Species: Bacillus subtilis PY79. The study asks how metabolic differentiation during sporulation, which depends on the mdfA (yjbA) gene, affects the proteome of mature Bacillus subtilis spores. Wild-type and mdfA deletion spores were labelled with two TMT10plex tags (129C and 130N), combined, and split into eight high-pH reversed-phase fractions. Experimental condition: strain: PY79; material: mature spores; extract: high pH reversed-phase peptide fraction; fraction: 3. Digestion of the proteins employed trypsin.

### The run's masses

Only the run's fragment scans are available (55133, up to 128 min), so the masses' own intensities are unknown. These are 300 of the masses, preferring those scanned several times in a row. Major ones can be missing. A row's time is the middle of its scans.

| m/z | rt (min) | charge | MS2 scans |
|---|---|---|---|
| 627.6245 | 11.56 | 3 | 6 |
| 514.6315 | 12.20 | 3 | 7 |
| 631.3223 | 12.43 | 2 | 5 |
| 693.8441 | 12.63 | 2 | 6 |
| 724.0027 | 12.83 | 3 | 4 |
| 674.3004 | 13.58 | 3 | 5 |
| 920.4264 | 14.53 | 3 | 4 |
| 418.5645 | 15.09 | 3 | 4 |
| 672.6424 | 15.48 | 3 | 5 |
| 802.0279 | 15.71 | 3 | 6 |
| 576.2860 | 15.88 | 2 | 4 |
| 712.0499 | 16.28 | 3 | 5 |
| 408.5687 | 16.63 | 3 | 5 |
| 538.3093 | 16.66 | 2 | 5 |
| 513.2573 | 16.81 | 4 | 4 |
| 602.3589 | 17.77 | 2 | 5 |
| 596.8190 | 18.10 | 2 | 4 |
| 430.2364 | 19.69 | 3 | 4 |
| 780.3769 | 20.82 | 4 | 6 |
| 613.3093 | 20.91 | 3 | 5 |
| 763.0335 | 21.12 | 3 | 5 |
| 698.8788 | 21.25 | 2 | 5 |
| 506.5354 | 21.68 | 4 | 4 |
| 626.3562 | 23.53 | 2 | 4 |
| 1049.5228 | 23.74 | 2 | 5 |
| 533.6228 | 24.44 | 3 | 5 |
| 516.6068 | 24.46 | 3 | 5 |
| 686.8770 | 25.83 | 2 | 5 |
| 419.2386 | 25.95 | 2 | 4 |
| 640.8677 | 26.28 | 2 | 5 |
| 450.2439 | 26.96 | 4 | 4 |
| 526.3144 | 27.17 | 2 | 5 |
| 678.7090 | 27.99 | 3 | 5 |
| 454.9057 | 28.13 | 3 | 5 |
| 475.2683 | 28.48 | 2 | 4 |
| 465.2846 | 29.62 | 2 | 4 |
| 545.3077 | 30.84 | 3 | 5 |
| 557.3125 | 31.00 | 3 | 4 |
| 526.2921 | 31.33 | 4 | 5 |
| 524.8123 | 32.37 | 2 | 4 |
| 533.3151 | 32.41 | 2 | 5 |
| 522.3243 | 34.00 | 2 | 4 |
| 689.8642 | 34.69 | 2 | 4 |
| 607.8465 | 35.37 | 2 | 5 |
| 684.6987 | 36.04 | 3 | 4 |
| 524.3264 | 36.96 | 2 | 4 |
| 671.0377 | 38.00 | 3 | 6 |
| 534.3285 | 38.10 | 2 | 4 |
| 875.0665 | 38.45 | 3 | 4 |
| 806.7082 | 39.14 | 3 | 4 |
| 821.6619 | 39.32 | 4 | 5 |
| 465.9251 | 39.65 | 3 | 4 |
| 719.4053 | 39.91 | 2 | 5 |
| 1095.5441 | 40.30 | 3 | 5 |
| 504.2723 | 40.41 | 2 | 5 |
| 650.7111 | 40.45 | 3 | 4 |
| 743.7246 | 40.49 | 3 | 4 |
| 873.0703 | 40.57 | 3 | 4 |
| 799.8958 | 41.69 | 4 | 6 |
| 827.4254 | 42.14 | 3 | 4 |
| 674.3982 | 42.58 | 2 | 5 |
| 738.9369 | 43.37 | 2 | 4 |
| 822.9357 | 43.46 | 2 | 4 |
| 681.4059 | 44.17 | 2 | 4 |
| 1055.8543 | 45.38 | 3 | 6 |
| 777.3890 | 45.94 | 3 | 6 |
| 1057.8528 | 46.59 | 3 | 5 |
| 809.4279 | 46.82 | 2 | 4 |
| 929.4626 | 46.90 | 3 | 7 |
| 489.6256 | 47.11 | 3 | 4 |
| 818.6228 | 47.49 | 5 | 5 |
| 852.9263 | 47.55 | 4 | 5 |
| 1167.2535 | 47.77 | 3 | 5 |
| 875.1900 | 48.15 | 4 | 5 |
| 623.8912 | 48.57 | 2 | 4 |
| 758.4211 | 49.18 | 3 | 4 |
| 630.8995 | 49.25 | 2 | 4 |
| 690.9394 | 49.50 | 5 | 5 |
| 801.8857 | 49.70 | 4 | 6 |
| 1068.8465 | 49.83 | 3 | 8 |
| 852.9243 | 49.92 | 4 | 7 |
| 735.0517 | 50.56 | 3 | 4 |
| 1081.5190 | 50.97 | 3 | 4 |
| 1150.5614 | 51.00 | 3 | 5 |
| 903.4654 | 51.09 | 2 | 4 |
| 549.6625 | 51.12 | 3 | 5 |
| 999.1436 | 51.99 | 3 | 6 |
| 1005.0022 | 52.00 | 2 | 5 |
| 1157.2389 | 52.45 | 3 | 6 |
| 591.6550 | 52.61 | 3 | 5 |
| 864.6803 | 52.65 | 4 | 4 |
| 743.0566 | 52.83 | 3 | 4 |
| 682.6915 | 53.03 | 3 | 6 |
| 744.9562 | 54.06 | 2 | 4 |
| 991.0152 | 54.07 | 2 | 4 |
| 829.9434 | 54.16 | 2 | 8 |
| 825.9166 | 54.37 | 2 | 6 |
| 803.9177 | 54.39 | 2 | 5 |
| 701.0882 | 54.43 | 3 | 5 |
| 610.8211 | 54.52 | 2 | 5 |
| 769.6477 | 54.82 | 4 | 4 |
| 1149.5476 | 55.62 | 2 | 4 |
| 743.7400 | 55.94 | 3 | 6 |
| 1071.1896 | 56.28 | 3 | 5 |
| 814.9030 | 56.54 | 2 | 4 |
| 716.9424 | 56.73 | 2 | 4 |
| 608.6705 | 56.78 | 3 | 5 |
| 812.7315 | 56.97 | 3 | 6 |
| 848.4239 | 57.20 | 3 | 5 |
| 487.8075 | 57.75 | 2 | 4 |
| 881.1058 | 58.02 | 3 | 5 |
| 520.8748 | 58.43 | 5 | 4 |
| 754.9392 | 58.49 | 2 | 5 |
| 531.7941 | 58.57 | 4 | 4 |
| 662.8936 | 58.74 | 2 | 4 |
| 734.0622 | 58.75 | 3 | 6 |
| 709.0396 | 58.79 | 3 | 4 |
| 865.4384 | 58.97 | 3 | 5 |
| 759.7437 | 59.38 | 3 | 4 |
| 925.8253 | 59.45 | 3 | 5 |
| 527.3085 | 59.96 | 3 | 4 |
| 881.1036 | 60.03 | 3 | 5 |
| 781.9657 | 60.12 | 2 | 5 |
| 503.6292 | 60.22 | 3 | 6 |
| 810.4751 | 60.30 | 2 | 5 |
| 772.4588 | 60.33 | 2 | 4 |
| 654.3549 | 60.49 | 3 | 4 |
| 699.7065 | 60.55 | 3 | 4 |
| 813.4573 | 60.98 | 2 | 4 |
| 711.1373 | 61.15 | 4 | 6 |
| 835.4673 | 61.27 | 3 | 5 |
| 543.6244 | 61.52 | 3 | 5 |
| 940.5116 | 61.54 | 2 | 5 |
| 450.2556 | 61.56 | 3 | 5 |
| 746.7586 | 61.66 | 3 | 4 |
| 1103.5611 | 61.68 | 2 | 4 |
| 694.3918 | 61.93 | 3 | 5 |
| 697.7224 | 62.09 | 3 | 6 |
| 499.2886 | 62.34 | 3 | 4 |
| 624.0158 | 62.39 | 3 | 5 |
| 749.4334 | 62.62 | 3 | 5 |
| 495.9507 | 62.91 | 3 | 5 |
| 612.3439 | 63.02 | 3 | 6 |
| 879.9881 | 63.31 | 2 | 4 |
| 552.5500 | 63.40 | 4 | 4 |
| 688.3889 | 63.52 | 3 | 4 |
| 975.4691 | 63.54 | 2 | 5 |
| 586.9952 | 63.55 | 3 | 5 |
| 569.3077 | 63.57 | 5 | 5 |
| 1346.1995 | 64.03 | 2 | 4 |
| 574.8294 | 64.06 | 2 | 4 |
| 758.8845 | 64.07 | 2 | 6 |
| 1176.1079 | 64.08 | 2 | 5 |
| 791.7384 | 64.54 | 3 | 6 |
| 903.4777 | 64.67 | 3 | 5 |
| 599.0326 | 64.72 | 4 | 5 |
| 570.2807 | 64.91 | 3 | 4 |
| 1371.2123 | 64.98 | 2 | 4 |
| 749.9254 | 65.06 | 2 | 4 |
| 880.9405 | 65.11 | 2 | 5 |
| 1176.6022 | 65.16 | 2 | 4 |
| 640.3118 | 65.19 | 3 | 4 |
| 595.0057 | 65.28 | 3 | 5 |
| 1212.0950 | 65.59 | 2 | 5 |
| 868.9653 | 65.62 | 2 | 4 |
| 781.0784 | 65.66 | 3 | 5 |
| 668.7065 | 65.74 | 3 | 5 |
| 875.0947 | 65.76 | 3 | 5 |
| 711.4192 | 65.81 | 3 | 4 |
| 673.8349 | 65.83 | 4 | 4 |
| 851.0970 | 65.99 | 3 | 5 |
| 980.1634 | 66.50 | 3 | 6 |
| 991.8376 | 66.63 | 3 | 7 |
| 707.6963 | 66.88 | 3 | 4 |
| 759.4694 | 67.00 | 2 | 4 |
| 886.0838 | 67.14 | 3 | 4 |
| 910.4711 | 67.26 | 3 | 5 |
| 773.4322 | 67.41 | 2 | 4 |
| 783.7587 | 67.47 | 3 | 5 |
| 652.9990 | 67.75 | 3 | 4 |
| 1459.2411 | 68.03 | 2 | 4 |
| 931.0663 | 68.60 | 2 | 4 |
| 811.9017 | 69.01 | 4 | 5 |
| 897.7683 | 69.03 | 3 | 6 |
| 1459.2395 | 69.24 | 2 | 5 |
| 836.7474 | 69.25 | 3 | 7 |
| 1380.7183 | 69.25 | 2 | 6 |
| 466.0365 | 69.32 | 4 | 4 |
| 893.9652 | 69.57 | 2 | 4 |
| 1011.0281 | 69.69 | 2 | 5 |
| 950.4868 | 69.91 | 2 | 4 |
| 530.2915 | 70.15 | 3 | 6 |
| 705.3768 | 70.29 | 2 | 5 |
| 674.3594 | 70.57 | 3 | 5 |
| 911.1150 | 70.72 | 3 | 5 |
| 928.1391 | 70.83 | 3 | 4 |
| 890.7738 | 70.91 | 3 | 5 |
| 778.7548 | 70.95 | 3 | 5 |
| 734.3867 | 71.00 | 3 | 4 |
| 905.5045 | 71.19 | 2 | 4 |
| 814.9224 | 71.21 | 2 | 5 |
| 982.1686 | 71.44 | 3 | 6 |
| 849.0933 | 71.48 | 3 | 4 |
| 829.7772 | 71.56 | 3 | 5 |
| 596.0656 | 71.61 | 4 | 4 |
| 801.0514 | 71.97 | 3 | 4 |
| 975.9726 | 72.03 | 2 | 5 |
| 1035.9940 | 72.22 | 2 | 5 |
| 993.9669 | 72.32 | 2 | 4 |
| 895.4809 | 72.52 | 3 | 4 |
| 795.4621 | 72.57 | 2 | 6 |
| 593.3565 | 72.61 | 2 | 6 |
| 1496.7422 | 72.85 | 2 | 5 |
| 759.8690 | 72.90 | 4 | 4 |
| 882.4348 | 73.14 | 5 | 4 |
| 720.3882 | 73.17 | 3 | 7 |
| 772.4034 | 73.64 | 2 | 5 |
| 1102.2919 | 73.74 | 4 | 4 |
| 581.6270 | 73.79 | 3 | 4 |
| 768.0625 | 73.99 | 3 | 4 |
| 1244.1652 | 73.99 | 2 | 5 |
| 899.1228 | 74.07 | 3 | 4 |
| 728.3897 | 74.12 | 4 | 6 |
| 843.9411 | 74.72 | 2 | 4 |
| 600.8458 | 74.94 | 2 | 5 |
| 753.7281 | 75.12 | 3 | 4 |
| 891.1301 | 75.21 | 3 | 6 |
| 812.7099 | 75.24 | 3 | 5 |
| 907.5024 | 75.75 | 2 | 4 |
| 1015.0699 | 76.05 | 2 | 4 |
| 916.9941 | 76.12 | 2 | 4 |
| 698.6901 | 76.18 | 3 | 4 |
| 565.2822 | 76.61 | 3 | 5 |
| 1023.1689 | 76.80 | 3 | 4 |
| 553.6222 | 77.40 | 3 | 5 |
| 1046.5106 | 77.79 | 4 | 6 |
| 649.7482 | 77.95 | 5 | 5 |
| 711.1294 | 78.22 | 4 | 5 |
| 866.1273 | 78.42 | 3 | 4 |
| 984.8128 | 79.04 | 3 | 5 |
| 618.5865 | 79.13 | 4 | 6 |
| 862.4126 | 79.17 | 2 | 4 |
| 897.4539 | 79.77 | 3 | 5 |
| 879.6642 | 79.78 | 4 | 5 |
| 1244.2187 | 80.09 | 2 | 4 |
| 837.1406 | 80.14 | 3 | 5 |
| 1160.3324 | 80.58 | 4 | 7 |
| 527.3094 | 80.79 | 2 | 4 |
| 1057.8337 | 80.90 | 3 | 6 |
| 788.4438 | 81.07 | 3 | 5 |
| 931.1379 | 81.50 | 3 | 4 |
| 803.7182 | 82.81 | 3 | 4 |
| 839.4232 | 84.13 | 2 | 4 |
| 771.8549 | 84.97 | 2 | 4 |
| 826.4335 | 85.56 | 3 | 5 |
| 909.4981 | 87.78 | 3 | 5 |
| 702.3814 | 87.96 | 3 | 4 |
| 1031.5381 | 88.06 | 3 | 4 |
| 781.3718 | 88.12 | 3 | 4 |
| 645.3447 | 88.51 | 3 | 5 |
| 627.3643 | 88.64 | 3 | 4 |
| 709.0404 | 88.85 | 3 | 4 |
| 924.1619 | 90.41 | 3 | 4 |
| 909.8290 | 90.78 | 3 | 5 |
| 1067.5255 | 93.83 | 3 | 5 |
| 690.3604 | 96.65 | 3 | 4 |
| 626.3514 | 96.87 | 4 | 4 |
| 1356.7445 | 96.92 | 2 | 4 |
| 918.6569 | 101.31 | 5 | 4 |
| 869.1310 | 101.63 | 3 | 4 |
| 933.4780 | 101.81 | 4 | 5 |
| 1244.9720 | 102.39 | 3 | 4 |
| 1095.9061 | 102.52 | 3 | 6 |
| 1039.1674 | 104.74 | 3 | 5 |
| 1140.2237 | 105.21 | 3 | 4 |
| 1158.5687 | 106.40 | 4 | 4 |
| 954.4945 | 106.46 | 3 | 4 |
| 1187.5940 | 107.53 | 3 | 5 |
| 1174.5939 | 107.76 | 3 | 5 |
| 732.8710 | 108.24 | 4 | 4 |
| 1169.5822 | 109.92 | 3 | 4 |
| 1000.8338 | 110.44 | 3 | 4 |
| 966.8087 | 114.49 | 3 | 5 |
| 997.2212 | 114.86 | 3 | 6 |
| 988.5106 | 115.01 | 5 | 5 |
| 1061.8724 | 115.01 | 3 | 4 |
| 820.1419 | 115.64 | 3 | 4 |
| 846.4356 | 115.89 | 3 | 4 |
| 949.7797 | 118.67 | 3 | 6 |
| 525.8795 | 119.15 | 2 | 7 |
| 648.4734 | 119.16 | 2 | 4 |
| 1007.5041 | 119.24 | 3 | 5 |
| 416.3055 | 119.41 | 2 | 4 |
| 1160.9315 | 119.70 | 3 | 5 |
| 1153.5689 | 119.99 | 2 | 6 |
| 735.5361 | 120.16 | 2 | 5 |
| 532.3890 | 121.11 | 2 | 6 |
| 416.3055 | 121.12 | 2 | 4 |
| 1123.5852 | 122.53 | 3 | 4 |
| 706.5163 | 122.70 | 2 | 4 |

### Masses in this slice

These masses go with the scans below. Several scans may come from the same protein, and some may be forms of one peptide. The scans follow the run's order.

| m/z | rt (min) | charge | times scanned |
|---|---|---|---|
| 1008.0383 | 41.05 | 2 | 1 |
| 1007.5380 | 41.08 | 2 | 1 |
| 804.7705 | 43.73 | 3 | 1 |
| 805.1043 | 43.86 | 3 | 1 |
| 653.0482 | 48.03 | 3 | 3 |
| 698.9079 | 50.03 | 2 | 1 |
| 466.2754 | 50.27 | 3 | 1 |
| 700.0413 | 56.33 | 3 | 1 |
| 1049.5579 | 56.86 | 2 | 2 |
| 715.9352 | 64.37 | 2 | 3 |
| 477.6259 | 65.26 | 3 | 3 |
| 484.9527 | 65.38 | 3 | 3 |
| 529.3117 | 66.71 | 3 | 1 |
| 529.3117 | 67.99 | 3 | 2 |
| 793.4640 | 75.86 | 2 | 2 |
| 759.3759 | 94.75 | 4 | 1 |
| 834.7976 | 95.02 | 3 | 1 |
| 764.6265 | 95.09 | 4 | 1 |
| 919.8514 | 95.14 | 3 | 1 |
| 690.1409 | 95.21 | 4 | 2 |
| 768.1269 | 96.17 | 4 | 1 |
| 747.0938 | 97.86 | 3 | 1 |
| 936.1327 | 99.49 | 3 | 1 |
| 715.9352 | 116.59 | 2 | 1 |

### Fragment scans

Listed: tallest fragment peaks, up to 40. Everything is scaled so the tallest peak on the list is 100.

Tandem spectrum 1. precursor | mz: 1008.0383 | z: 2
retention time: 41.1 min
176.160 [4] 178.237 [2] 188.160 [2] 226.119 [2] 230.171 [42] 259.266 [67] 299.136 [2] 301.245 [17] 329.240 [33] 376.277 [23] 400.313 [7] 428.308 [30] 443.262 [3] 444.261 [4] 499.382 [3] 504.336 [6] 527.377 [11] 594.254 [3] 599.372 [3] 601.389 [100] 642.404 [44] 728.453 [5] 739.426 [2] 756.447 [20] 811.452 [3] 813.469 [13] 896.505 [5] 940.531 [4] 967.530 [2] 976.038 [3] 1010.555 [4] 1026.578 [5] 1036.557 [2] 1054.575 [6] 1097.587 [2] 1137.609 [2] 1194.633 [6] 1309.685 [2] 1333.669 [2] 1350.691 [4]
Call: [+229.1629]-VVVDNPSNM[+15.9949]PDPQK[+229.1629] isolated at M+1
Match confidence: high, 99%
Lower-ranked matches: n/a
Annotated peaks: internal PQ 226.119, cleaved tag 230.171, internal NPS 299.136, a1 301.245, b1 329.240, y1 376.277, a2 400.313, b2 428.308, a3 499.382, y2 504.336, b3 527.377, y3 601.389, b4 642.404, a5 728.453, b5-NH3 739.426, b5 756.447, y5 813.469, y6-CH4SO 896.505, b7 940.531, y7-CH4SO 1010.555, a8 1026.578, b8-H2O 1036.557, b8 1054.575, y8-CH4SO 1097.587, b9-CH4SO 1137.609, y9-CH4SO 1194.633

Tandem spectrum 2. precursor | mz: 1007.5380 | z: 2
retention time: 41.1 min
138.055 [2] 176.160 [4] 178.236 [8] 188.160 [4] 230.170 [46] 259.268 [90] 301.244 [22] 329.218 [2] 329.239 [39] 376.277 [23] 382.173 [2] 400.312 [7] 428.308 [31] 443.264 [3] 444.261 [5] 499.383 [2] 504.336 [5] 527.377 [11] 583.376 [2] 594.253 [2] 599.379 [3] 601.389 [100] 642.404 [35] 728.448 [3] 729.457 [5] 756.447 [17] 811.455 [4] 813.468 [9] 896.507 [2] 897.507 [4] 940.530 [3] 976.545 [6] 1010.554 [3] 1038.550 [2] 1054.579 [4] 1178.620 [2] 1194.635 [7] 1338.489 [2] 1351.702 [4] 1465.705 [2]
Call: [+229.1629]-VVVDNPSNM[+15.9949]PDPQK[+229.1629]
Match confidence: high, 99%
Lower-ranked matches: n/a
Annotated peaks: cleaved tag 230.170, a1 301.244, b1 329.239, y1 376.277, a2 400.312, b2 428.308, a3 499.383, y2 504.336, b3 527.377, y3-H2O 583.376, y3 601.389, b4 642.404, a5 728.448, b5 756.447, y5 813.468, y6-CH4SO 896.507, b7 940.530, y7-CH4SO 1010.554, b8 1054.579, y9-CH4SO 1194.635

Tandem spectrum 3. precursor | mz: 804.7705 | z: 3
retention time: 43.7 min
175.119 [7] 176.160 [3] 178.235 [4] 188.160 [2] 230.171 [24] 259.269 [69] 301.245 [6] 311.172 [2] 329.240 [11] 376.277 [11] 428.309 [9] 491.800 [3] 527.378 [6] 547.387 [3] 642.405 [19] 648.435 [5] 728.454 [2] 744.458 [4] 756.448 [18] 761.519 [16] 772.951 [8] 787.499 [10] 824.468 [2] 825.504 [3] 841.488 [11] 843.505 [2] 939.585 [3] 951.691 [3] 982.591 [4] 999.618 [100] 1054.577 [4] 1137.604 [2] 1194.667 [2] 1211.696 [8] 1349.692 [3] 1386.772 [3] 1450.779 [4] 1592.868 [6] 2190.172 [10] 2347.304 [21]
Against scan 2, this peptide measures about 398.23 Da heavier. The peaks in common include scan 2's b1, b2, b3, b4, b5 and b8. Moved by the same mass: scan 2's y3 to 999.618 (y6 here), y5 to 1211.696 (y8 here).
Call: [+229.1629]-VVVDNPSNM[+15.9949]PDPQK[+229.1629]IER
Match confidence: high, 99%
Lower-ranked matches: n/a
Annotated peaks: y1 175.119, cleaved tag 230.171, a1 301.245, b1 329.240, b2 428.309, y6-NH3++ 491.800, b3 527.378, b4 642.405, a5 728.454, b5 756.448, internal PQK[+229.1629]IE 825.504, y6-NH3 982.591, y6 999.618, b8 1054.577, y8-NH3 1194.667, y8 1211.696, b11-CH4SO 1349.692, y12-CH4SO 1592.868

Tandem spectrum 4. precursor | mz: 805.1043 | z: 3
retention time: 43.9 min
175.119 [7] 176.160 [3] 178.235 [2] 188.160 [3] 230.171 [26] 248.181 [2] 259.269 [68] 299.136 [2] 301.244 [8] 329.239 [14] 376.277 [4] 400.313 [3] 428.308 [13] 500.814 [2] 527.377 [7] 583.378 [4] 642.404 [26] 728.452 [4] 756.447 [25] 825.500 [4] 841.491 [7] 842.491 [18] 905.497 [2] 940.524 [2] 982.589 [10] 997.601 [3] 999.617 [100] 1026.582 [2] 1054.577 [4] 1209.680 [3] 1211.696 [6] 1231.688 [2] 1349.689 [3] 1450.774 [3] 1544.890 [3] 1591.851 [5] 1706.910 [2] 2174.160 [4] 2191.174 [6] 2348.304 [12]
Call: [+229.1629]-VVVDNPSNM[+15.9949]PDPQK[+229.1629]IER isolated at M+1
Match confidence: high, 99%
Lower-ranked matches: n/a
Annotated peaks: y1 175.119, cleaved tag 230.171, internal NPS 299.136, a1 301.244, b1 329.239, a2 400.313, b2 428.308, b3 527.377, internal PQK[+229.1629] 583.378, b4 642.404, a5 728.452, b5 756.447, internal PQK[+229.1629]IE 825.500, b7 940.524, y6-NH3 982.589, y6 999.617, a8 1026.582, b8 1054.577, y8 1211.696, b11-CH4SO 1349.689, y13-CH4SO 1706.910

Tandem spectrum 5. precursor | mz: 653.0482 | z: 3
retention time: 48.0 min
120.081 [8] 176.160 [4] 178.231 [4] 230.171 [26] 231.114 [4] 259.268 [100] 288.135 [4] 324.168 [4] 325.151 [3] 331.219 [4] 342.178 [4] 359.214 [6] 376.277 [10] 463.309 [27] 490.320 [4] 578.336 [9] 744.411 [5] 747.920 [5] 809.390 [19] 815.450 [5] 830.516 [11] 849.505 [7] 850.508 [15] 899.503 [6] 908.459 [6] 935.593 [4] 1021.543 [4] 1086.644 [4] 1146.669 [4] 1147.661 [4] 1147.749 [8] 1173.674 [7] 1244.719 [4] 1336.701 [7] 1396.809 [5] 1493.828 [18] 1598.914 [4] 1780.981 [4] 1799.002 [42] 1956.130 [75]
Call: [+229.1629]-ETYADVIK[+229.1629]N[+0.9840]SK[+229.1629] isolated at M+1
Match confidence: fairly high, 90%
Lower-ranked matches: n/a
Annotated peaks: cleaved tag 230.171, a1 331.219, b1 359.214, y1 376.277, y2 463.309, y3 578.336, b5 809.390, b6 908.459, y4 935.593, b7 1021.543, y6 1147.749, b9 1493.828, p 1956.130

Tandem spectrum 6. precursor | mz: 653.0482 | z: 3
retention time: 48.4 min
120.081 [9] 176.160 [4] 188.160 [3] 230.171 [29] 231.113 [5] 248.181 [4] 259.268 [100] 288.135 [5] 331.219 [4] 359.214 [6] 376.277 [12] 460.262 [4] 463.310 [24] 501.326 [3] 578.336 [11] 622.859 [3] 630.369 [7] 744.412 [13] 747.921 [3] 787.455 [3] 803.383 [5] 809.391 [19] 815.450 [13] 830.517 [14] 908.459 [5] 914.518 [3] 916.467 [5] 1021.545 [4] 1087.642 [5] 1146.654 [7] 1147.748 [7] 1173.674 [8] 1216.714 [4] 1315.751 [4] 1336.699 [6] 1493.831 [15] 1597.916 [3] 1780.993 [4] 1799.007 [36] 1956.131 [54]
Call: [+229.1629]-ETYADVIK[+229.1629]N[+0.9840]SK[+229.1629] isolated at M+1
Match confidence: fairly high, 90%
Lower-ranked matches: n/a
Annotated peaks: cleaved tag 230.171, a1 331.219, b1 359.214, y1 376.277, b2 460.262, y2 463.310, y3 578.336, b5 809.391, b6 908.459, b7 1021.545, y6 1147.748, b9 1493.831, y10 1597.916, p 1956.131

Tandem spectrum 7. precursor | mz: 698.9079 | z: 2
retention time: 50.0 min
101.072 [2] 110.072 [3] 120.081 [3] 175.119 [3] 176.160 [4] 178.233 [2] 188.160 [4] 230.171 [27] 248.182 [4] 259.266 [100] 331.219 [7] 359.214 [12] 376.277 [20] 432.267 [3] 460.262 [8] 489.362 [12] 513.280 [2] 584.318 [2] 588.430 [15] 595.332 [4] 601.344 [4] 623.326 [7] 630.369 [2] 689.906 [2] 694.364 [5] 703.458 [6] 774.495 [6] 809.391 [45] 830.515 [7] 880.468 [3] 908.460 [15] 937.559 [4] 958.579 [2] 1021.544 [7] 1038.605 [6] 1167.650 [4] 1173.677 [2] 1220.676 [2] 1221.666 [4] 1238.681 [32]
Call: [+229.1629]-ETYADVIK[+229.1629]
Match confidence: high, 99%
Lower-ranked matches: n/a
Annotated peaks: cleaved tag 230.171, a1 331.219, b1 359.214, y1 376.277, a2 432.267, b2 460.262, y2 489.362, y3 588.430, a3 595.332, b3 623.326, p-H2O++ 689.906, b4 694.364, y4 703.458, y5 774.495, b5 809.391, a6 880.468, b6 908.460, y6 937.559, b7 1021.544, y7 1038.605

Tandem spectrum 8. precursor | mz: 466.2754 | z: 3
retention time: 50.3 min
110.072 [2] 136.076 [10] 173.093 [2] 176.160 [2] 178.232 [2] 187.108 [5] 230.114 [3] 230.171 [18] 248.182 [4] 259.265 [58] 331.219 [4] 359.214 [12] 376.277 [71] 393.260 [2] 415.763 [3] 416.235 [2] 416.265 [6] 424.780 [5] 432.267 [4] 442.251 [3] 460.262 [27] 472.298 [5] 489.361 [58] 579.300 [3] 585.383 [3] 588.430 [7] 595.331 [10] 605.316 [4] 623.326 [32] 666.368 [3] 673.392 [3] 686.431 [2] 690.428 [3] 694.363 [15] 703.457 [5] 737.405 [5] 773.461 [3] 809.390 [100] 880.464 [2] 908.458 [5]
Same neutral mass as scan 7, at another charge and at about the same time. Recurring here: scan 7's b3, b4, b5, b6, y1, y2, y3 and y4.
Call: [+229.1629]-ETYADVIK[+229.1629]
Match confidence: high, 99%
Lower-ranked matches: n/a
Annotated peaks: immonium Y 136.076, cleaved tag 230.171, a1 331.219, b1 359.214, y1 376.277, a2 432.267, b2-H2O 442.251, b2 460.262, y2 489.361, y3 588.430, a3 595.331, b3-H2O 605.316, b3 623.326, a4 666.368, y4-NH3 686.431, b4 694.363, y4 703.457, b5 809.390, a6 880.464, b6 908.458

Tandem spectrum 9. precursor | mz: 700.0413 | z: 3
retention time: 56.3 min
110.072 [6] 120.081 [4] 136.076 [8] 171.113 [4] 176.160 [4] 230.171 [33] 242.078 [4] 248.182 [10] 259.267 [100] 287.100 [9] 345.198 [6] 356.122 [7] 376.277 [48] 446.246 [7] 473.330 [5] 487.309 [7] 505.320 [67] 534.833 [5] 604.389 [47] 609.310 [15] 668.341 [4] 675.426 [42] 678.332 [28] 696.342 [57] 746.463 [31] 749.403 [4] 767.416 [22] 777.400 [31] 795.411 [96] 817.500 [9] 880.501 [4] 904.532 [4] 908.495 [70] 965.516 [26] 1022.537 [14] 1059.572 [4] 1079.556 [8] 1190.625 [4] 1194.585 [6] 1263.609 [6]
Call: [+229.1629]-DTYSVIGGGDSAAAVEK[+229.1629]
Match confidence: high, 99%
Lower-ranked matches: n/a
Annotated peaks: immonium Y 136.076, internal IG 171.113, cleaved tag 230.171, internal GGGD 287.100, b1 345.198, y1 376.277, b2 446.246, y2-H2O 487.309, y2 505.320, y3 604.389, b3 609.310, y4 675.426, b4-H2O 678.332, b4 696.342, y5 746.463, a5 767.416, b5-H2O 777.400, b5 795.411, y6 817.500, a6 880.501, y7 904.532, b6 908.495, b7 965.516, b8 1022.537, b9 1079.556, y11 1190.625, b10 1194.585, b11-H2O 1263.609

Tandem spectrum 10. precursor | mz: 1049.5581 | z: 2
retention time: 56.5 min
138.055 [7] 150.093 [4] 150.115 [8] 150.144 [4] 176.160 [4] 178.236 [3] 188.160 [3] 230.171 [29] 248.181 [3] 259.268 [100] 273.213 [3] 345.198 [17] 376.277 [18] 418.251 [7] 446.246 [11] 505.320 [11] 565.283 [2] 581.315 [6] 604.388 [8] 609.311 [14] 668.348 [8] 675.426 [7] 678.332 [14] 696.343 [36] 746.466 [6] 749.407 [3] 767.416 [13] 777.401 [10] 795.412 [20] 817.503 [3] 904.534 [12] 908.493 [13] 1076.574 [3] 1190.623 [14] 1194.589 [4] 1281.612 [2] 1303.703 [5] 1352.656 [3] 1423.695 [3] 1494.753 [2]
The same neutral mass as scan 9, in a different charge state and at about the same time. Recurring here: scan 9's y1, y2, y3, y4, y5, y6, y7 and y11.
Call: [+229.1629]-DTYSVIGGGDSAAAVEK[+229.1629]
Match confidence: high, 99%
Lower-ranked matches: n/a
Annotated peaks: cleaved tag 230.171, b1 345.198, y1 376.277, a2 418.251, b2 446.246, y2 505.320, a3 581.315, y3 604.388, b3 609.311, a4 668.348, y4 675.426, b4-H2O 678.332, b4 696.343, y5 746.466, a5 767.416, b5-H2O 777.401, b5 795.412, y6 817.503, y7 904.534, b6 908.493, y9 1076.574, y11 1190.623, b10 1194.589, b11 1281.612, y12 1303.703, b12 1352.656, b13 1423.695

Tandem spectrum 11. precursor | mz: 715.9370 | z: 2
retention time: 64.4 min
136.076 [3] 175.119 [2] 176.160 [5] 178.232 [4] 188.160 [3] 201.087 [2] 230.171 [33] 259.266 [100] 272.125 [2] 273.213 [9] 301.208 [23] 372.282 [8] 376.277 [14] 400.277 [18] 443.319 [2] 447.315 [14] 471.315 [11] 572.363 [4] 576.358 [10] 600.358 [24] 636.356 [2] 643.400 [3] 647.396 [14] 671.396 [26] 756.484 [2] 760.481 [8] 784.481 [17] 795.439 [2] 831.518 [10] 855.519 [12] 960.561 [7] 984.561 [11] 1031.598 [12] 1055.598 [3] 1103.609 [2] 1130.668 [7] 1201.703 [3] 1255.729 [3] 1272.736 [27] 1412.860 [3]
Call: [+229.1629]-AVAEALAEAK[+229.1629]
Match confidence: high, 99%
Lower-ranked matches: n/a
Annotated peaks: internal AE 201.087, cleaved tag 230.171, internal AEA 272.125, a1 273.213, b1 301.208, a2 372.282, y1 376.277, b2 400.277, a3 443.319, y2 447.315, b3 471.315, a4 572.363, y3 576.358, b4 600.358, a5 643.400, y4 647.396, b5 671.396, a6 756.484, y5 760.481, b6 784.481, y6 831.518, b7 855.519, y7 960.561, b8 984.561, y8 1031.598, b9 1055.598, y9 1130.668

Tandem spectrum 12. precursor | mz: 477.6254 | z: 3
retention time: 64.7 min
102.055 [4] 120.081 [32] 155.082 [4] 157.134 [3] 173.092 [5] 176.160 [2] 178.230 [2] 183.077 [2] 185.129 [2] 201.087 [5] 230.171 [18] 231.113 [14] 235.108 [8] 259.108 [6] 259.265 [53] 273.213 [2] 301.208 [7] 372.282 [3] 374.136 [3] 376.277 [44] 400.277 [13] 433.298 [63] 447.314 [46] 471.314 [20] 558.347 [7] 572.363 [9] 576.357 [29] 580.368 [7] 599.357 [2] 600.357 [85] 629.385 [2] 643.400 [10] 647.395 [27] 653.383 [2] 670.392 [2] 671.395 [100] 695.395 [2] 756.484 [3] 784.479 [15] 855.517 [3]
The same neutral mass as scan 11, at another charge and at about the same time. Recurring here: that scan's b4, b5, b6, b7, y1, y2, y3 and y4.
Call: [+229.1629]-AVAEALAEAK[+229.1629]
Match confidence: high, 99%
Lower-ranked matches: n/a
Annotated peaks: immonium E 102.055, internal AL-CO 157.134, internal AE-CO 173.092, internal AE-H2O 183.077, internal AL 185.129, internal AE 201.087, cleaved tag 230.171, a1 273.213, b1 301.208, a2 372.282, y1 376.277, b2 400.277, y2 447.314, b3 471.314, y3-H2O 558.347, a4 572.363, y3 576.357, b4 600.357, y4-H2O 629.385, a5 643.400, y4 647.395, b5-H2O 653.383, b5 671.395, a6 756.484, b6 784.479, b7 855.517

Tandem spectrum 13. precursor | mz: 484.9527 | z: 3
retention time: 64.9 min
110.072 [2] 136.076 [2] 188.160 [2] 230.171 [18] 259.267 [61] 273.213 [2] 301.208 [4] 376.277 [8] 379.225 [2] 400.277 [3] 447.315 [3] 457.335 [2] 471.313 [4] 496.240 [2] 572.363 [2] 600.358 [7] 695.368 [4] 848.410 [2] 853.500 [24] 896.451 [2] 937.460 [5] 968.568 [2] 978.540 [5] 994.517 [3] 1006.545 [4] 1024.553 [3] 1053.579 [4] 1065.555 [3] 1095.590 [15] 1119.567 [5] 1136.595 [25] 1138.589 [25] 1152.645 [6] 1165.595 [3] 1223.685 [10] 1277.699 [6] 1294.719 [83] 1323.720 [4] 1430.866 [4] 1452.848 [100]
Call: [+229.1629]-AVAEALAEAK[+229.1629], carrying a sodium ion in place of a proton (+21.982 Da) at an undetermined site
Match confidence: low, 40%
Lower-ranked matches: n/a
Annotated peaks: cleaved tag 230.171, a1 273.213, b1 301.208, y1 376.277, b2 400.277, y2 447.315, b3 471.313, a4 572.363, b4 600.358, y6 853.500, b8 1006.545, y8 1053.579, y9 1152.645, p 1452.848

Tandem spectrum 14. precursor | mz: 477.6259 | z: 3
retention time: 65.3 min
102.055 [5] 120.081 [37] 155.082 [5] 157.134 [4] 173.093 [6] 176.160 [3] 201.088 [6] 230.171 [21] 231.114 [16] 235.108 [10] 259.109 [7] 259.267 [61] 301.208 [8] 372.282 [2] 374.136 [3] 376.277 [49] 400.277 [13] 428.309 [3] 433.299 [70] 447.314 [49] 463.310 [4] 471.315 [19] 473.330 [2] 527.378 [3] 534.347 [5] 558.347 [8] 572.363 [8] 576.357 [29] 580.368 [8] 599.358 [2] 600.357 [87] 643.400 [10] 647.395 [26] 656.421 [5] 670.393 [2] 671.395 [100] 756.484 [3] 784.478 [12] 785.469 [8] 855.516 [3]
Same precursor as scan 12. Shared peaks include that scan's b4, b5, b6, b7, y1, y2, y3 and y4.
Call: [+229.1629]-AVAEALAEAK[+229.1629]
Match confidence: high, 99%
Lower-ranked matches: n/a
Annotated peaks: immonium E 102.055, internal AE-CO 173.093, internal AE 201.088, cleaved tag 230.171, b1 301.208, a2 372.282, y1 376.277, b2 400.277, y2 447.314, b3 471.315, y3-H2O 558.347, a4 572.363, y3 576.357, b4 600.357, a5 643.400, y4 647.395, b5 671.395, a6 756.484, b6 784.478, b7 855.516

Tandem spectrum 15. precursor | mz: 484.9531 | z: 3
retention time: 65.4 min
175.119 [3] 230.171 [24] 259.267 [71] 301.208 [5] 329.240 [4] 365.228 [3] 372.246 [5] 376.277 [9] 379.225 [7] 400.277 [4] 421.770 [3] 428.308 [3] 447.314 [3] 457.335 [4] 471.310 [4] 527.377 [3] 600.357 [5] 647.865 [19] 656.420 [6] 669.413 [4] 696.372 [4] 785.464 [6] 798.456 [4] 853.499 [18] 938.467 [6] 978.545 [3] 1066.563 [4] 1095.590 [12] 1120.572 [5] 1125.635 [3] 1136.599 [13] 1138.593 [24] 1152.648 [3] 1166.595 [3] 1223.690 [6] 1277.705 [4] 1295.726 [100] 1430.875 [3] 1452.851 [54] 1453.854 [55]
Call: [+229.1629]-AVAEALAEAK[+229.1629] and a sodium ion in place of a proton (+21.982 Da), position not fixed by the fragments
Match confidence: low, 40%
Lower-ranked matches: n/a
Annotated peaks: cleaved tag 230.171, b1 301.208, y1 376.277, b2 400.277, y2 447.314, b3 471.310, b4 600.357, y6 853.499, y9 1152.648, p 1452.851, p iso1 1453.854

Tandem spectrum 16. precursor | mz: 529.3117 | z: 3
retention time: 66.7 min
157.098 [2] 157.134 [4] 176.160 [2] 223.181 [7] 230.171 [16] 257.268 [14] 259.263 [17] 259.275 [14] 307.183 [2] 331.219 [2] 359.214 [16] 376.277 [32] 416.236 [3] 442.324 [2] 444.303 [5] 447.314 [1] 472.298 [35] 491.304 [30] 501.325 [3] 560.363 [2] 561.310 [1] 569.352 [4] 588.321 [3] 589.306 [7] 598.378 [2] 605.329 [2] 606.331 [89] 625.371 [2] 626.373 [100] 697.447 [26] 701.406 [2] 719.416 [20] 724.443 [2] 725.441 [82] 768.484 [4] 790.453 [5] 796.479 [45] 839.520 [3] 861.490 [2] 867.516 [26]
Call: [+229.1629]-ELPGVAALN[+0.9840]DK[+229.1629]
Match confidence: high, 99%
Lower-ranked matches: n/a
Annotated peaks: internal GV 157.098, cleaved tag 230.171, a1 331.219, b1 359.214, y1 376.277, a2 444.303, b2 472.298, y2 491.304, b3 569.352, y3-H2O 588.321, y3-NH3 589.306, a4 598.378, y3 606.331, b4 626.373, a5 697.447, y4-H2O 701.406, y4 719.416, b5 725.441, a6 768.484, y5 790.453, b6 796.479, a7 839.520, y6 861.490, b7 867.516

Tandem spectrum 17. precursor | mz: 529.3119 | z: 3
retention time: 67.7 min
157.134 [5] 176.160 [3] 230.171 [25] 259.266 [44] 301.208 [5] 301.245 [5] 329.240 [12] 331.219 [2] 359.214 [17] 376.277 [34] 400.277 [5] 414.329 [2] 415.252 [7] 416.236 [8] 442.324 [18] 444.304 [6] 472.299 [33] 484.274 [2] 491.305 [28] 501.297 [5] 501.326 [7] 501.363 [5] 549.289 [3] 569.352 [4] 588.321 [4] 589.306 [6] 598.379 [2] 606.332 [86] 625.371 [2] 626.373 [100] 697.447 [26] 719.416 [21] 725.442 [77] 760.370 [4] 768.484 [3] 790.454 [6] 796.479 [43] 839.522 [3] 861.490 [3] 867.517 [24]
The same precursor as scan 16. The peaks in common include scan 16's b6, b7, y1, y2, y3, y4, y5 and y6.
Call: [+229.1629]-ELPGVAALN[+0.9840]DK[+229.1629]
Match confidence: high, 99%
Lower-ranked matches: n/a
Annotated peaks: cleaved tag 230.171, a1 331.219, b1 359.214, y1 376.277, a2 444.304, b2 472.299, y2 491.305, b3 569.352, y3-H2O 588.321, y3-NH3 589.306, a4 598.379, y3 606.332, b4 626.373, a5 697.447, y4 719.416, b5 725.442, a6 768.484, y5 790.454, b6 796.479, a7 839.522, y6 861.490, b7 867.517

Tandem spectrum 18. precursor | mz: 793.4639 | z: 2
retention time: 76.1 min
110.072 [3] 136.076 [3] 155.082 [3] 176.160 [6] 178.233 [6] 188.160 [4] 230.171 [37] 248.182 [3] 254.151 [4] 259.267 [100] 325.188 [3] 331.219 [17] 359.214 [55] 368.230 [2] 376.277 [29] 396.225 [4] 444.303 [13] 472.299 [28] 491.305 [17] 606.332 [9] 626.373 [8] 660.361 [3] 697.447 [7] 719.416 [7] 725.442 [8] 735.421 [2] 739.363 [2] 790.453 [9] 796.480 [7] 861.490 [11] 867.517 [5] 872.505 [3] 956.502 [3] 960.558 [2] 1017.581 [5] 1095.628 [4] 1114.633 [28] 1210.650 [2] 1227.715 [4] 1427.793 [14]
The same neutral mass as scan 16, at another charge, but 9 min later. The peaks in common include scan 16's b6, b7, y1, y2, y3, y4, y5 and y6.
Call: [+229.1629]-ELPGVAALN[+0.9840]DK[+229.1629]
Match confidence: high, 99%
Lower-ranked matches: n/a
Annotated peaks: internal PG 155.082, cleaved tag 230.171, internal PGV 254.151, internal PGVA 325.188, a1 331.219, b1 359.214, y1 376.277, internal PGVAA 396.225, a2 444.303, b2 472.299, y2 491.305, y3 606.332, b4 626.373, a5 697.447, y4 719.416, b5 725.442, y5 790.453, b6 796.480, y6 861.490, b7 867.517, y7 960.558, y8 1017.581, b9 1095.628, y9 1114.633, b10 1210.650, y10 1227.715

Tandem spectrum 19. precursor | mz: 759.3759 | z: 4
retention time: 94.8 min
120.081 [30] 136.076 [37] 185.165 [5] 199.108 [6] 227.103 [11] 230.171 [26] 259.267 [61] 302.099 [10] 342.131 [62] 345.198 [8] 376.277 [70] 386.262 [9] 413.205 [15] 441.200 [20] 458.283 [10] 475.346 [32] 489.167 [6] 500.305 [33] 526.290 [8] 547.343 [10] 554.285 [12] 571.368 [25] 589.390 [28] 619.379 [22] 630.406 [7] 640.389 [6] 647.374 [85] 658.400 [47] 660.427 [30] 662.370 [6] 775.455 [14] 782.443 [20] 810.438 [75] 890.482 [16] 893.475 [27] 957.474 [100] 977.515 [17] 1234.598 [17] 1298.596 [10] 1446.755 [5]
Call: [+229.1629]-GVNFYM[+15.9949]PEDVLVADDFSN[+0.9840]DANVK[+229.1629]
Match confidence: high, 99%
Lower-ranked matches: n/a
Annotated peaks: immonium F 120.081, immonium Y 136.076, internal PE-CO 199.108, internal PE 227.103, cleaved tag 230.171, internal ADD 302.099, internal PED 342.131, y1 376.277, b2 386.262, internal PEDV 441.200, y2 475.346, internal M[+15.9949]PED 489.167, b3 500.305, y8-NH3++ 554.285, y3 589.390, a4 619.379, b4 647.374, y4 660.427, y5 775.455, a5 782.443, b5 810.438, y6 890.482, b6-CH4SO 893.475, b6 957.474, y7 977.515, b9-CH4SO 1234.598, b9 1298.596, b11-CH4SO 1446.755

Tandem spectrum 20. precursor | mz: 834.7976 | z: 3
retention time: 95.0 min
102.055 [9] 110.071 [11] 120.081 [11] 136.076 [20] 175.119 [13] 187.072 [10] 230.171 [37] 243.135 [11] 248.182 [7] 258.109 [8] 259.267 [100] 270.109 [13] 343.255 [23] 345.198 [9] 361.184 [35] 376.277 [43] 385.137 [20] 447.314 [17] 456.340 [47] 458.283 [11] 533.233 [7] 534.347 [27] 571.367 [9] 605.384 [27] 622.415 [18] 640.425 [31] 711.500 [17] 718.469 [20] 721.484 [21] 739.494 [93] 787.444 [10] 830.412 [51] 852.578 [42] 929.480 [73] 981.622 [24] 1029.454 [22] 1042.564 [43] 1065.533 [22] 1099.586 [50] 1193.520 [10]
Call: [+229.1629]-QEVEDVIGLDASEAVLASAK[+229.1629]
Match confidence: fairly high, 90%
Lower-ranked matches: n/a
Annotated peaks: immonium E 102.055, cleaved tag 230.171, y1 376.277, y2 447.314, y3 534.347, y4 605.384, y5 718.469, b5 830.412, b6 929.480, b7 1042.564, b8 1099.586

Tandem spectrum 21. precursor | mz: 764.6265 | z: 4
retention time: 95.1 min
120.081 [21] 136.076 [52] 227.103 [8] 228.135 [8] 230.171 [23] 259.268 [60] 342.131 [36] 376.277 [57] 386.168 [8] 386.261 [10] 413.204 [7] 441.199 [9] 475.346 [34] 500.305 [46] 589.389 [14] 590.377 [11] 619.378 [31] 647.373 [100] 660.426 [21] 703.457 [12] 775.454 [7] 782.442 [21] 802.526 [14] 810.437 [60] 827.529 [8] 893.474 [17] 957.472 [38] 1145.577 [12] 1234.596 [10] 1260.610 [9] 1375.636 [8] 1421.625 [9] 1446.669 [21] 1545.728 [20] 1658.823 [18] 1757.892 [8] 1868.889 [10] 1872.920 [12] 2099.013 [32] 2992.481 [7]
Compared with scan 19, this peptide measures about 21.00 Da heavier. Recurring here: scan 19's b4, b5, b6, y1, y2, y3, y4 and y5.
Call: [+229.1629]-GVNFYM[+15.9949]PEDVLVADDFSNDANVK[+229.1629] with a sodium ion in place of a proton (+21.982 Da) (unlocalised)
Match confidence: fairly high, 90%
Lower-ranked matches: n/a
Annotated peaks: immonium F 120.081, immonium Y 136.076, internal PE 227.103, cleaved tag 230.171, internal PED 342.131, y1 376.277, b2 386.261, internal PEDV 441.199, y2 475.346, b3 500.305, y3 589.389, a4 619.378, b4 647.373, y4 660.426, y5 775.454, a5 782.442, b5 810.437, b6-CH4SO 893.474, b6 957.472, b9-CH4SO 1234.596, y9 1260.610, y10 1375.636, y11 1446.669, y12 1545.728, y13 1658.823, y14 1757.892, b15-CH4SO 1868.889, y15 1872.920, y17 2099.013

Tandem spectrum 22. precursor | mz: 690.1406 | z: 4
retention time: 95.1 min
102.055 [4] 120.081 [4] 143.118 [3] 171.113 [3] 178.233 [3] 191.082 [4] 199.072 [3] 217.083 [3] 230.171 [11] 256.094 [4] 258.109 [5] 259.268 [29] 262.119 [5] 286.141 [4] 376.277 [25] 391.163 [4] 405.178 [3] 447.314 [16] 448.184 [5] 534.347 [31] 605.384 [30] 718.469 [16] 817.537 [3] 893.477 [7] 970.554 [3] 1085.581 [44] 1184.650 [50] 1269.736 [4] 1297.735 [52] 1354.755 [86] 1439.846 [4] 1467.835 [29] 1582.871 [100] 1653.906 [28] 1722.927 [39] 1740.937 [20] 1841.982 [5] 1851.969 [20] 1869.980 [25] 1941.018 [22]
Against scan 20, this peptide measures about 255.16 Da heavier. The peaks in common include scan 20's y1, y2, y3, y4 and y5. Moved by the same mass: scan 20's b5 to 1085.581 (b7 here), b6 to 1184.650 (b8 here), b7 to 1297.735 (b9 here), b8 to 1354.755 (b10 here).
Call: [+229.1629]-VRQEVEDVIGLDASEAVLASAK[+229.1629]
Match confidence: high, 99%
Lower-ranked matches: n/a
Annotated peaks: immonium E 102.055, internal IG-CO 143.118, internal IG 171.113, internal SE-H2O 199.072, internal SE 217.083, cleaved tag 230.171, internal QE 258.109, internal GLD 286.141, y1 376.277, y2 447.314, y3 534.347, y4 605.384, y5 718.469, y6 817.537, b6 970.554, b7 1085.581, b8 1184.650, a9 1269.736, b9 1297.735, b10 1354.755, a11 1439.846, b11 1467.835, b12 1582.871, b13 1653.906, b14-H2O 1722.927, b14 1740.937, a15 1841.982, b15-H2O 1851.969, b15 1869.980, b16 1941.018

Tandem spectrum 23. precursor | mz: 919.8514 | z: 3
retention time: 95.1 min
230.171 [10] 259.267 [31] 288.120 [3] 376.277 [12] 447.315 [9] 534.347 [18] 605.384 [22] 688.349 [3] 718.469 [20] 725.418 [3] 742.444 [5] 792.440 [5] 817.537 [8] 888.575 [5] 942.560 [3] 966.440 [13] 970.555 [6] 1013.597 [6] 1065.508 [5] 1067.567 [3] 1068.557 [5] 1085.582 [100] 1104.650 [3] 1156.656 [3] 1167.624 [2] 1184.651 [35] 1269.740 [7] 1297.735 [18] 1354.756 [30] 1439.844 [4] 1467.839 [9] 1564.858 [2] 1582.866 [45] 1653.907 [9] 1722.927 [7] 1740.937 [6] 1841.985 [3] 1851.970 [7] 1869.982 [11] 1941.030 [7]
The same neutral mass as scan 22, in a different charge state and at about the same time. Recurring here: that scan's b15, b16, y1, y2, y3, y4, y5 and y6.
Call: [+229.1629]-VRQEVEDVIGLDASEAVLASAK[+229.1629]
Match confidence: high, 99%
Lower-ranked matches: n/a
Annotated peaks: cleaved tag 230.171, internal ASE 288.120, y1 376.277, y2 447.315, y3 534.347, y4 605.384, y5 718.469, b4-NH3 725.418, b4 742.444, y6 817.537, y7 888.575, a6 942.560, b6 970.555, b7-H2O 1067.567, b7-NH3 1068.557, b7 1085.582, y9 1104.650, a8 1156.656, b8-NH3 1167.624, b8 1184.651, a9 1269.740, b9 1297.735, b10 1354.756, a11 1439.844, b11 1467.839, b12-H2O 1564.858, b12 1582.866, b13 1653.907, b14-H2O 1722.927, b14 1740.937, a15 1841.985, b15-H2O 1851.970, b15 1869.982, b16 1941.030

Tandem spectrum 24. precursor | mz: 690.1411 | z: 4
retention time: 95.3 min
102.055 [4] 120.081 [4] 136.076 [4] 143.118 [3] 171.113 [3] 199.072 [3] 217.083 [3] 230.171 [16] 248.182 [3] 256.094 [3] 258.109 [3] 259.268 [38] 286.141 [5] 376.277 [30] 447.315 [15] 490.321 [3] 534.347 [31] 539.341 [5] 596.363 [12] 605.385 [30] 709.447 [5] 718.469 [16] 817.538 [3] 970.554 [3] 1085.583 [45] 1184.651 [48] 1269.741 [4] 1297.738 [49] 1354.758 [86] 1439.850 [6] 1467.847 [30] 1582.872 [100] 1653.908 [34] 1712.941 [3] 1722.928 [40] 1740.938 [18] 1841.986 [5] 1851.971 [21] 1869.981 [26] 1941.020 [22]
The same precursor as scan 22 and at about the same time. Recurring here: that scan's b15, b16, y1, y2, y3, y4, y5 and y6.
Call: [+229.1629]-VRQEVEDVIGLDASEAVLASAK[+229.1629]
Match confidence: high, 99%
Lower-ranked matches: n/a
Annotated peaks: immonium E 102.055, internal IG-CO 143.118, internal IG 171.113, internal SE-H2O 199.072, internal SE 217.083, cleaved tag 230.171, internal QE 258.109, internal GLD 286.141, y1 376.277, y2 447.315, y3 534.347, y4 605.385, y5 718.469, y6 817.538, b6 970.554, b7 1085.583, b8 1184.651, a9 1269.741, b9 1297.738, b10 1354.758, a11 1439.850, b11 1467.847, b12 1582.872, b13 1653.908, a14 1712.941, b14-H2O 1722.928, b14 1740.938, a15 1841.986, b15-H2O 1851.971, b15 1869.981, b16 1941.020

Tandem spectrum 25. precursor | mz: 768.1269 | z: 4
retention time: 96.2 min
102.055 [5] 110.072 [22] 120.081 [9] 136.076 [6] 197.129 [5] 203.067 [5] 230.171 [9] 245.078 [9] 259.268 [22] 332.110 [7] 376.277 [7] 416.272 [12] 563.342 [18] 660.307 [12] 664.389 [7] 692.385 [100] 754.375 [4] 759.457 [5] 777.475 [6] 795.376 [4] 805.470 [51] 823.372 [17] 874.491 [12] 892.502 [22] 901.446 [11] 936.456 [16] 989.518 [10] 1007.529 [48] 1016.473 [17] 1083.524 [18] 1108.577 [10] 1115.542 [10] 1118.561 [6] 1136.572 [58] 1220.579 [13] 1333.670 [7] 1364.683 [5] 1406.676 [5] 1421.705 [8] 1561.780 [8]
Call: [+229.1629]-DGEEYIFHLIDTPGHVDFTYEVSR isolated at M+1
Match confidence: high, 99%
Lower-ranked matches: n/a
Annotated peaks: immonium E 102.055, immonium H 110.072, immonium F 120.081, immonium Y 136.076, cleaved tag 230.171, b4 660.307, y6 754.375, a5 795.376, b5 823.372, y7 901.446, b6 936.456, y8 1016.473, b7 1083.524, y9 1115.542, b8 1220.579, b9 1333.670, y12 1406.676, b11 1561.780

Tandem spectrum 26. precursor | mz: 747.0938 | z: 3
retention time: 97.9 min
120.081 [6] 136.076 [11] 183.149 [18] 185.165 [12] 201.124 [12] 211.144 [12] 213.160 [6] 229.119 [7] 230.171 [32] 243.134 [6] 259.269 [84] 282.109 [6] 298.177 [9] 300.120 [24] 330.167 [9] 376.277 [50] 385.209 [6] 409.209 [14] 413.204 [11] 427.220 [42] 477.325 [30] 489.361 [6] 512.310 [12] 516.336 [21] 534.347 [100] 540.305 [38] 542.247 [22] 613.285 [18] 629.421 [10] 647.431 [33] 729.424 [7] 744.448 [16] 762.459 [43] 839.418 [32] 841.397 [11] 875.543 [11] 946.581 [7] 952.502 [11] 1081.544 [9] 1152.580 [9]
Call: IVPISEIPSDLEAIDIGTK[+229.1629]
Match confidence: fairly high, 90%
Lower-ranked matches: n/a
Annotated peaks: internal PI-CO 183.149, a2 185.165, internal IS 201.124, internal PI 211.144, b2 213.160, internal DL 229.119, cleaved tag 230.171, internal EI 243.134, internal PSD-H2O 282.109, internal PIS 298.177, internal PSD 300.120, internal ISE 330.167, y1 376.277, internal IPSD 413.204, internal PISE 427.220, y2 477.325, y3-H2O 516.336, y3 534.347, internal PISEI 540.305, internal PSDLE 542.247, internal PSDLEA 613.285, y4-H2O 629.421, y4 647.431, y5-H2O 744.448, y5 762.459, y6 875.543, y7 946.581

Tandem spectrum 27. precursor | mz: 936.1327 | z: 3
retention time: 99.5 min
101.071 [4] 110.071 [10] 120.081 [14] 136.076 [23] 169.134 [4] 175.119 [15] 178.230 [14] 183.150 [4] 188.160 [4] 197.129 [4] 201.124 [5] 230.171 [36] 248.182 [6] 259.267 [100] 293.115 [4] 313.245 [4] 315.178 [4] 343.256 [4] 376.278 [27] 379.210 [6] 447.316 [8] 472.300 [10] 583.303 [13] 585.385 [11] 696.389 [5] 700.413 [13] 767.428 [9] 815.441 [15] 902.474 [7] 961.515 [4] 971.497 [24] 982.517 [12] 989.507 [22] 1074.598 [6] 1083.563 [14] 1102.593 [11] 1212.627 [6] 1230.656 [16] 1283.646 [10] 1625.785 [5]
Call: [+229.1629]-LELN[+0.9840]DSSLQYEAETSQALGFGFR isolated at M+1
Match confidence: fairly high, 90%
Lower-ranked matches: n/a
Annotated peaks: immonium Q 101.071, immonium F 120.081, immonium Y 136.076, y1 175.119, internal SL 201.124, cleaved tag 230.171, internal YE 293.115, b1 343.256, y3 379.210, b2 472.300, y5 583.303, b3 585.385, y6 696.389, b4 700.413, y7 767.428, b5 815.441, b6 902.474, a7 961.515, b7-H2O 971.497, y9 982.517, b7 989.507, a8 1074.598, y10 1083.563, b8 1102.593, b9 1230.656, y12 1283.646

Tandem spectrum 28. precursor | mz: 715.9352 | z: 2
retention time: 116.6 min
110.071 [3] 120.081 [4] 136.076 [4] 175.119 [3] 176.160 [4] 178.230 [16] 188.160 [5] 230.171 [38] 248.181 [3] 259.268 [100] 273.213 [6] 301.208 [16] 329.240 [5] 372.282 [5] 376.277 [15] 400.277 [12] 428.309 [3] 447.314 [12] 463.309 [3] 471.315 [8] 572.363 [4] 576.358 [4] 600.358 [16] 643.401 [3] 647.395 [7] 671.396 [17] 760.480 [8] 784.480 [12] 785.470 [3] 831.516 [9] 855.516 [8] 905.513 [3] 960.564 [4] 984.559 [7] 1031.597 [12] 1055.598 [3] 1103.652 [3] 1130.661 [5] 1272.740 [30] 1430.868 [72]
Same neutral mass as scan 14, in a different charge state, but 51 min later. Shared peaks include scan 14's b4, b5, b6, b7, y1, y2, y3 and y4.
Call: [+229.1629]-AVAEALAEAK[+229.1629]
Match confidence: high, 99%
Lower-ranked matches: n/a
Annotated peaks: cleaved tag 230.171, a1 273.213, b1 301.208, a2 372.282, y1 376.277, b2 400.277, y2 447.314, b3 471.315, a4 572.363, y3 576.358, b4 600.358, a5 643.401, y4 647.395, b5 671.396, y5 760.480, b6 784.480, y6 831.516, b7 855.516, y7 960.564, b8 984.559, y8 1031.597, b9 1055.598, y9 1130.661, p 1430.868

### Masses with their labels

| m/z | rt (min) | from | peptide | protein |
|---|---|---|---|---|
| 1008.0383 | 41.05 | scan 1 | [+229.1629]-VVVDNPSNM[+15.9949]PDPQK[+229.1629] isolated at M+1 | lepA |
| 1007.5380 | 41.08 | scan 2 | [+229.1629]-VVVDNPSNM[+15.9949]PDPQK[+229.1629] | lepA |
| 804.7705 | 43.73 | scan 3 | [+229.1629]-VVVDNPSNM[+15.9949]PDPQK[+229.1629]IER | lepA |
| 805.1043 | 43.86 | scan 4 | [+229.1629]-VVVDNPSNM[+15.9949]PDPQK[+229.1629]IER isolated at M+1 | lepA |
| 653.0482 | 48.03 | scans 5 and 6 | [+229.1629]-ETYADVIK[+229.1629]N[+0.9840]SK[+229.1629] isolated at M+1 | pgk |
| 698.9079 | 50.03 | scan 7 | [+229.1629]-ETYADVIK[+229.1629] | pgk |
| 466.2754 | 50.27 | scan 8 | [+229.1629]-ETYADVIK[+229.1629] | pgk |
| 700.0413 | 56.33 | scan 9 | [+229.1629]-DTYSVIGGGDSAAAVEK[+229.1629] | pgk |
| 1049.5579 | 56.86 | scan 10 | [+229.1629]-DTYSVIGGGDSAAAVEK[+229.1629] | pgk |
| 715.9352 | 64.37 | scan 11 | [+229.1629]-AVAEALAEAK[+229.1629] | pgk |
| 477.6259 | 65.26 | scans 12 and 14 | [+229.1629]-AVAEALAEAK[+229.1629] | pgk |
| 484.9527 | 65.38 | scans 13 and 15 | [+229.1629]-AVAEALAEAK[+229.1629] with a sodium ion in place of a proton (+21.982 Da); the site is not settled (only a guess) | pgk, if the peptide is right |
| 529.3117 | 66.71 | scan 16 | [+229.1629]-ELPGVAALN[+0.9840]DK[+229.1629] | pgk |
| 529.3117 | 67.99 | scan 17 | [+229.1629]-ELPGVAALN[+0.9840]DK[+229.1629] | pgk |
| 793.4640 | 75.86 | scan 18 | [+229.1629]-ELPGVAALN[+0.9840]DK[+229.1629] | pgk |
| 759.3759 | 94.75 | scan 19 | [+229.1629]-GVNFYM[+15.9949]PEDVLVADDFSN[+0.9840]DANVK[+229.1629] | pgk |
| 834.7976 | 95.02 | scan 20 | [+229.1629]-QEVEDVIGLDASEAVLASAK[+229.1629] | lepA |
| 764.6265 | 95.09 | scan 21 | [+229.1629]-GVNFYM[+15.9949]PEDVLVADDFSNDANVK[+229.1629] plus a sodium ion in place of a proton (+21.982 Da), site not determined | pgk |
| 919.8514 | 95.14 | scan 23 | [+229.1629]-VRQEVEDVIGLDASEAVLASAK[+229.1629] | lepA |
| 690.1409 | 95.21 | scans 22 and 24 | [+229.1629]-VRQEVEDVIGLDASEAVLASAK[+229.1629] | lepA |
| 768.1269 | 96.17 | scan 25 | [+229.1629]-DGEEYIFHLIDTPGHVDFTYEVSR isolated at M+1 | lepA |
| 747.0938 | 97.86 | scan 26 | IVPISEIPSDLEAIDIGTK[+229.1629] | pgk |
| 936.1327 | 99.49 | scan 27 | [+229.1629]-LELN[+0.9840]DSSLQYEAETSQALGFGFR isolated at M+1 | lepA |
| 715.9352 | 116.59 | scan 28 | [+229.1629]-AVAEALAEAK[+229.1629] | pgk |

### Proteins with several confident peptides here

- Scans 1, 2, 3, 4, 20, 22, 23, 24, 25 and 27: 6 peptides of Elongation factor 4 (lepA, P37949). These scans cover residues 77-100, 153-174, 327-349 and 392-408 of its 612 residues.
- Scans 5, 6, 7, 8, 9, 10, 11, 12, 14, 16, 17, 18, 19, 21, 26 and 28: 7 peptides of Phosphoglycerate kinase (pgk, P40924). These scans cover residues 257-298, 301-311, 333-359 and 384-394 of its 394 residues. Scans 13 and 15 may belong here too.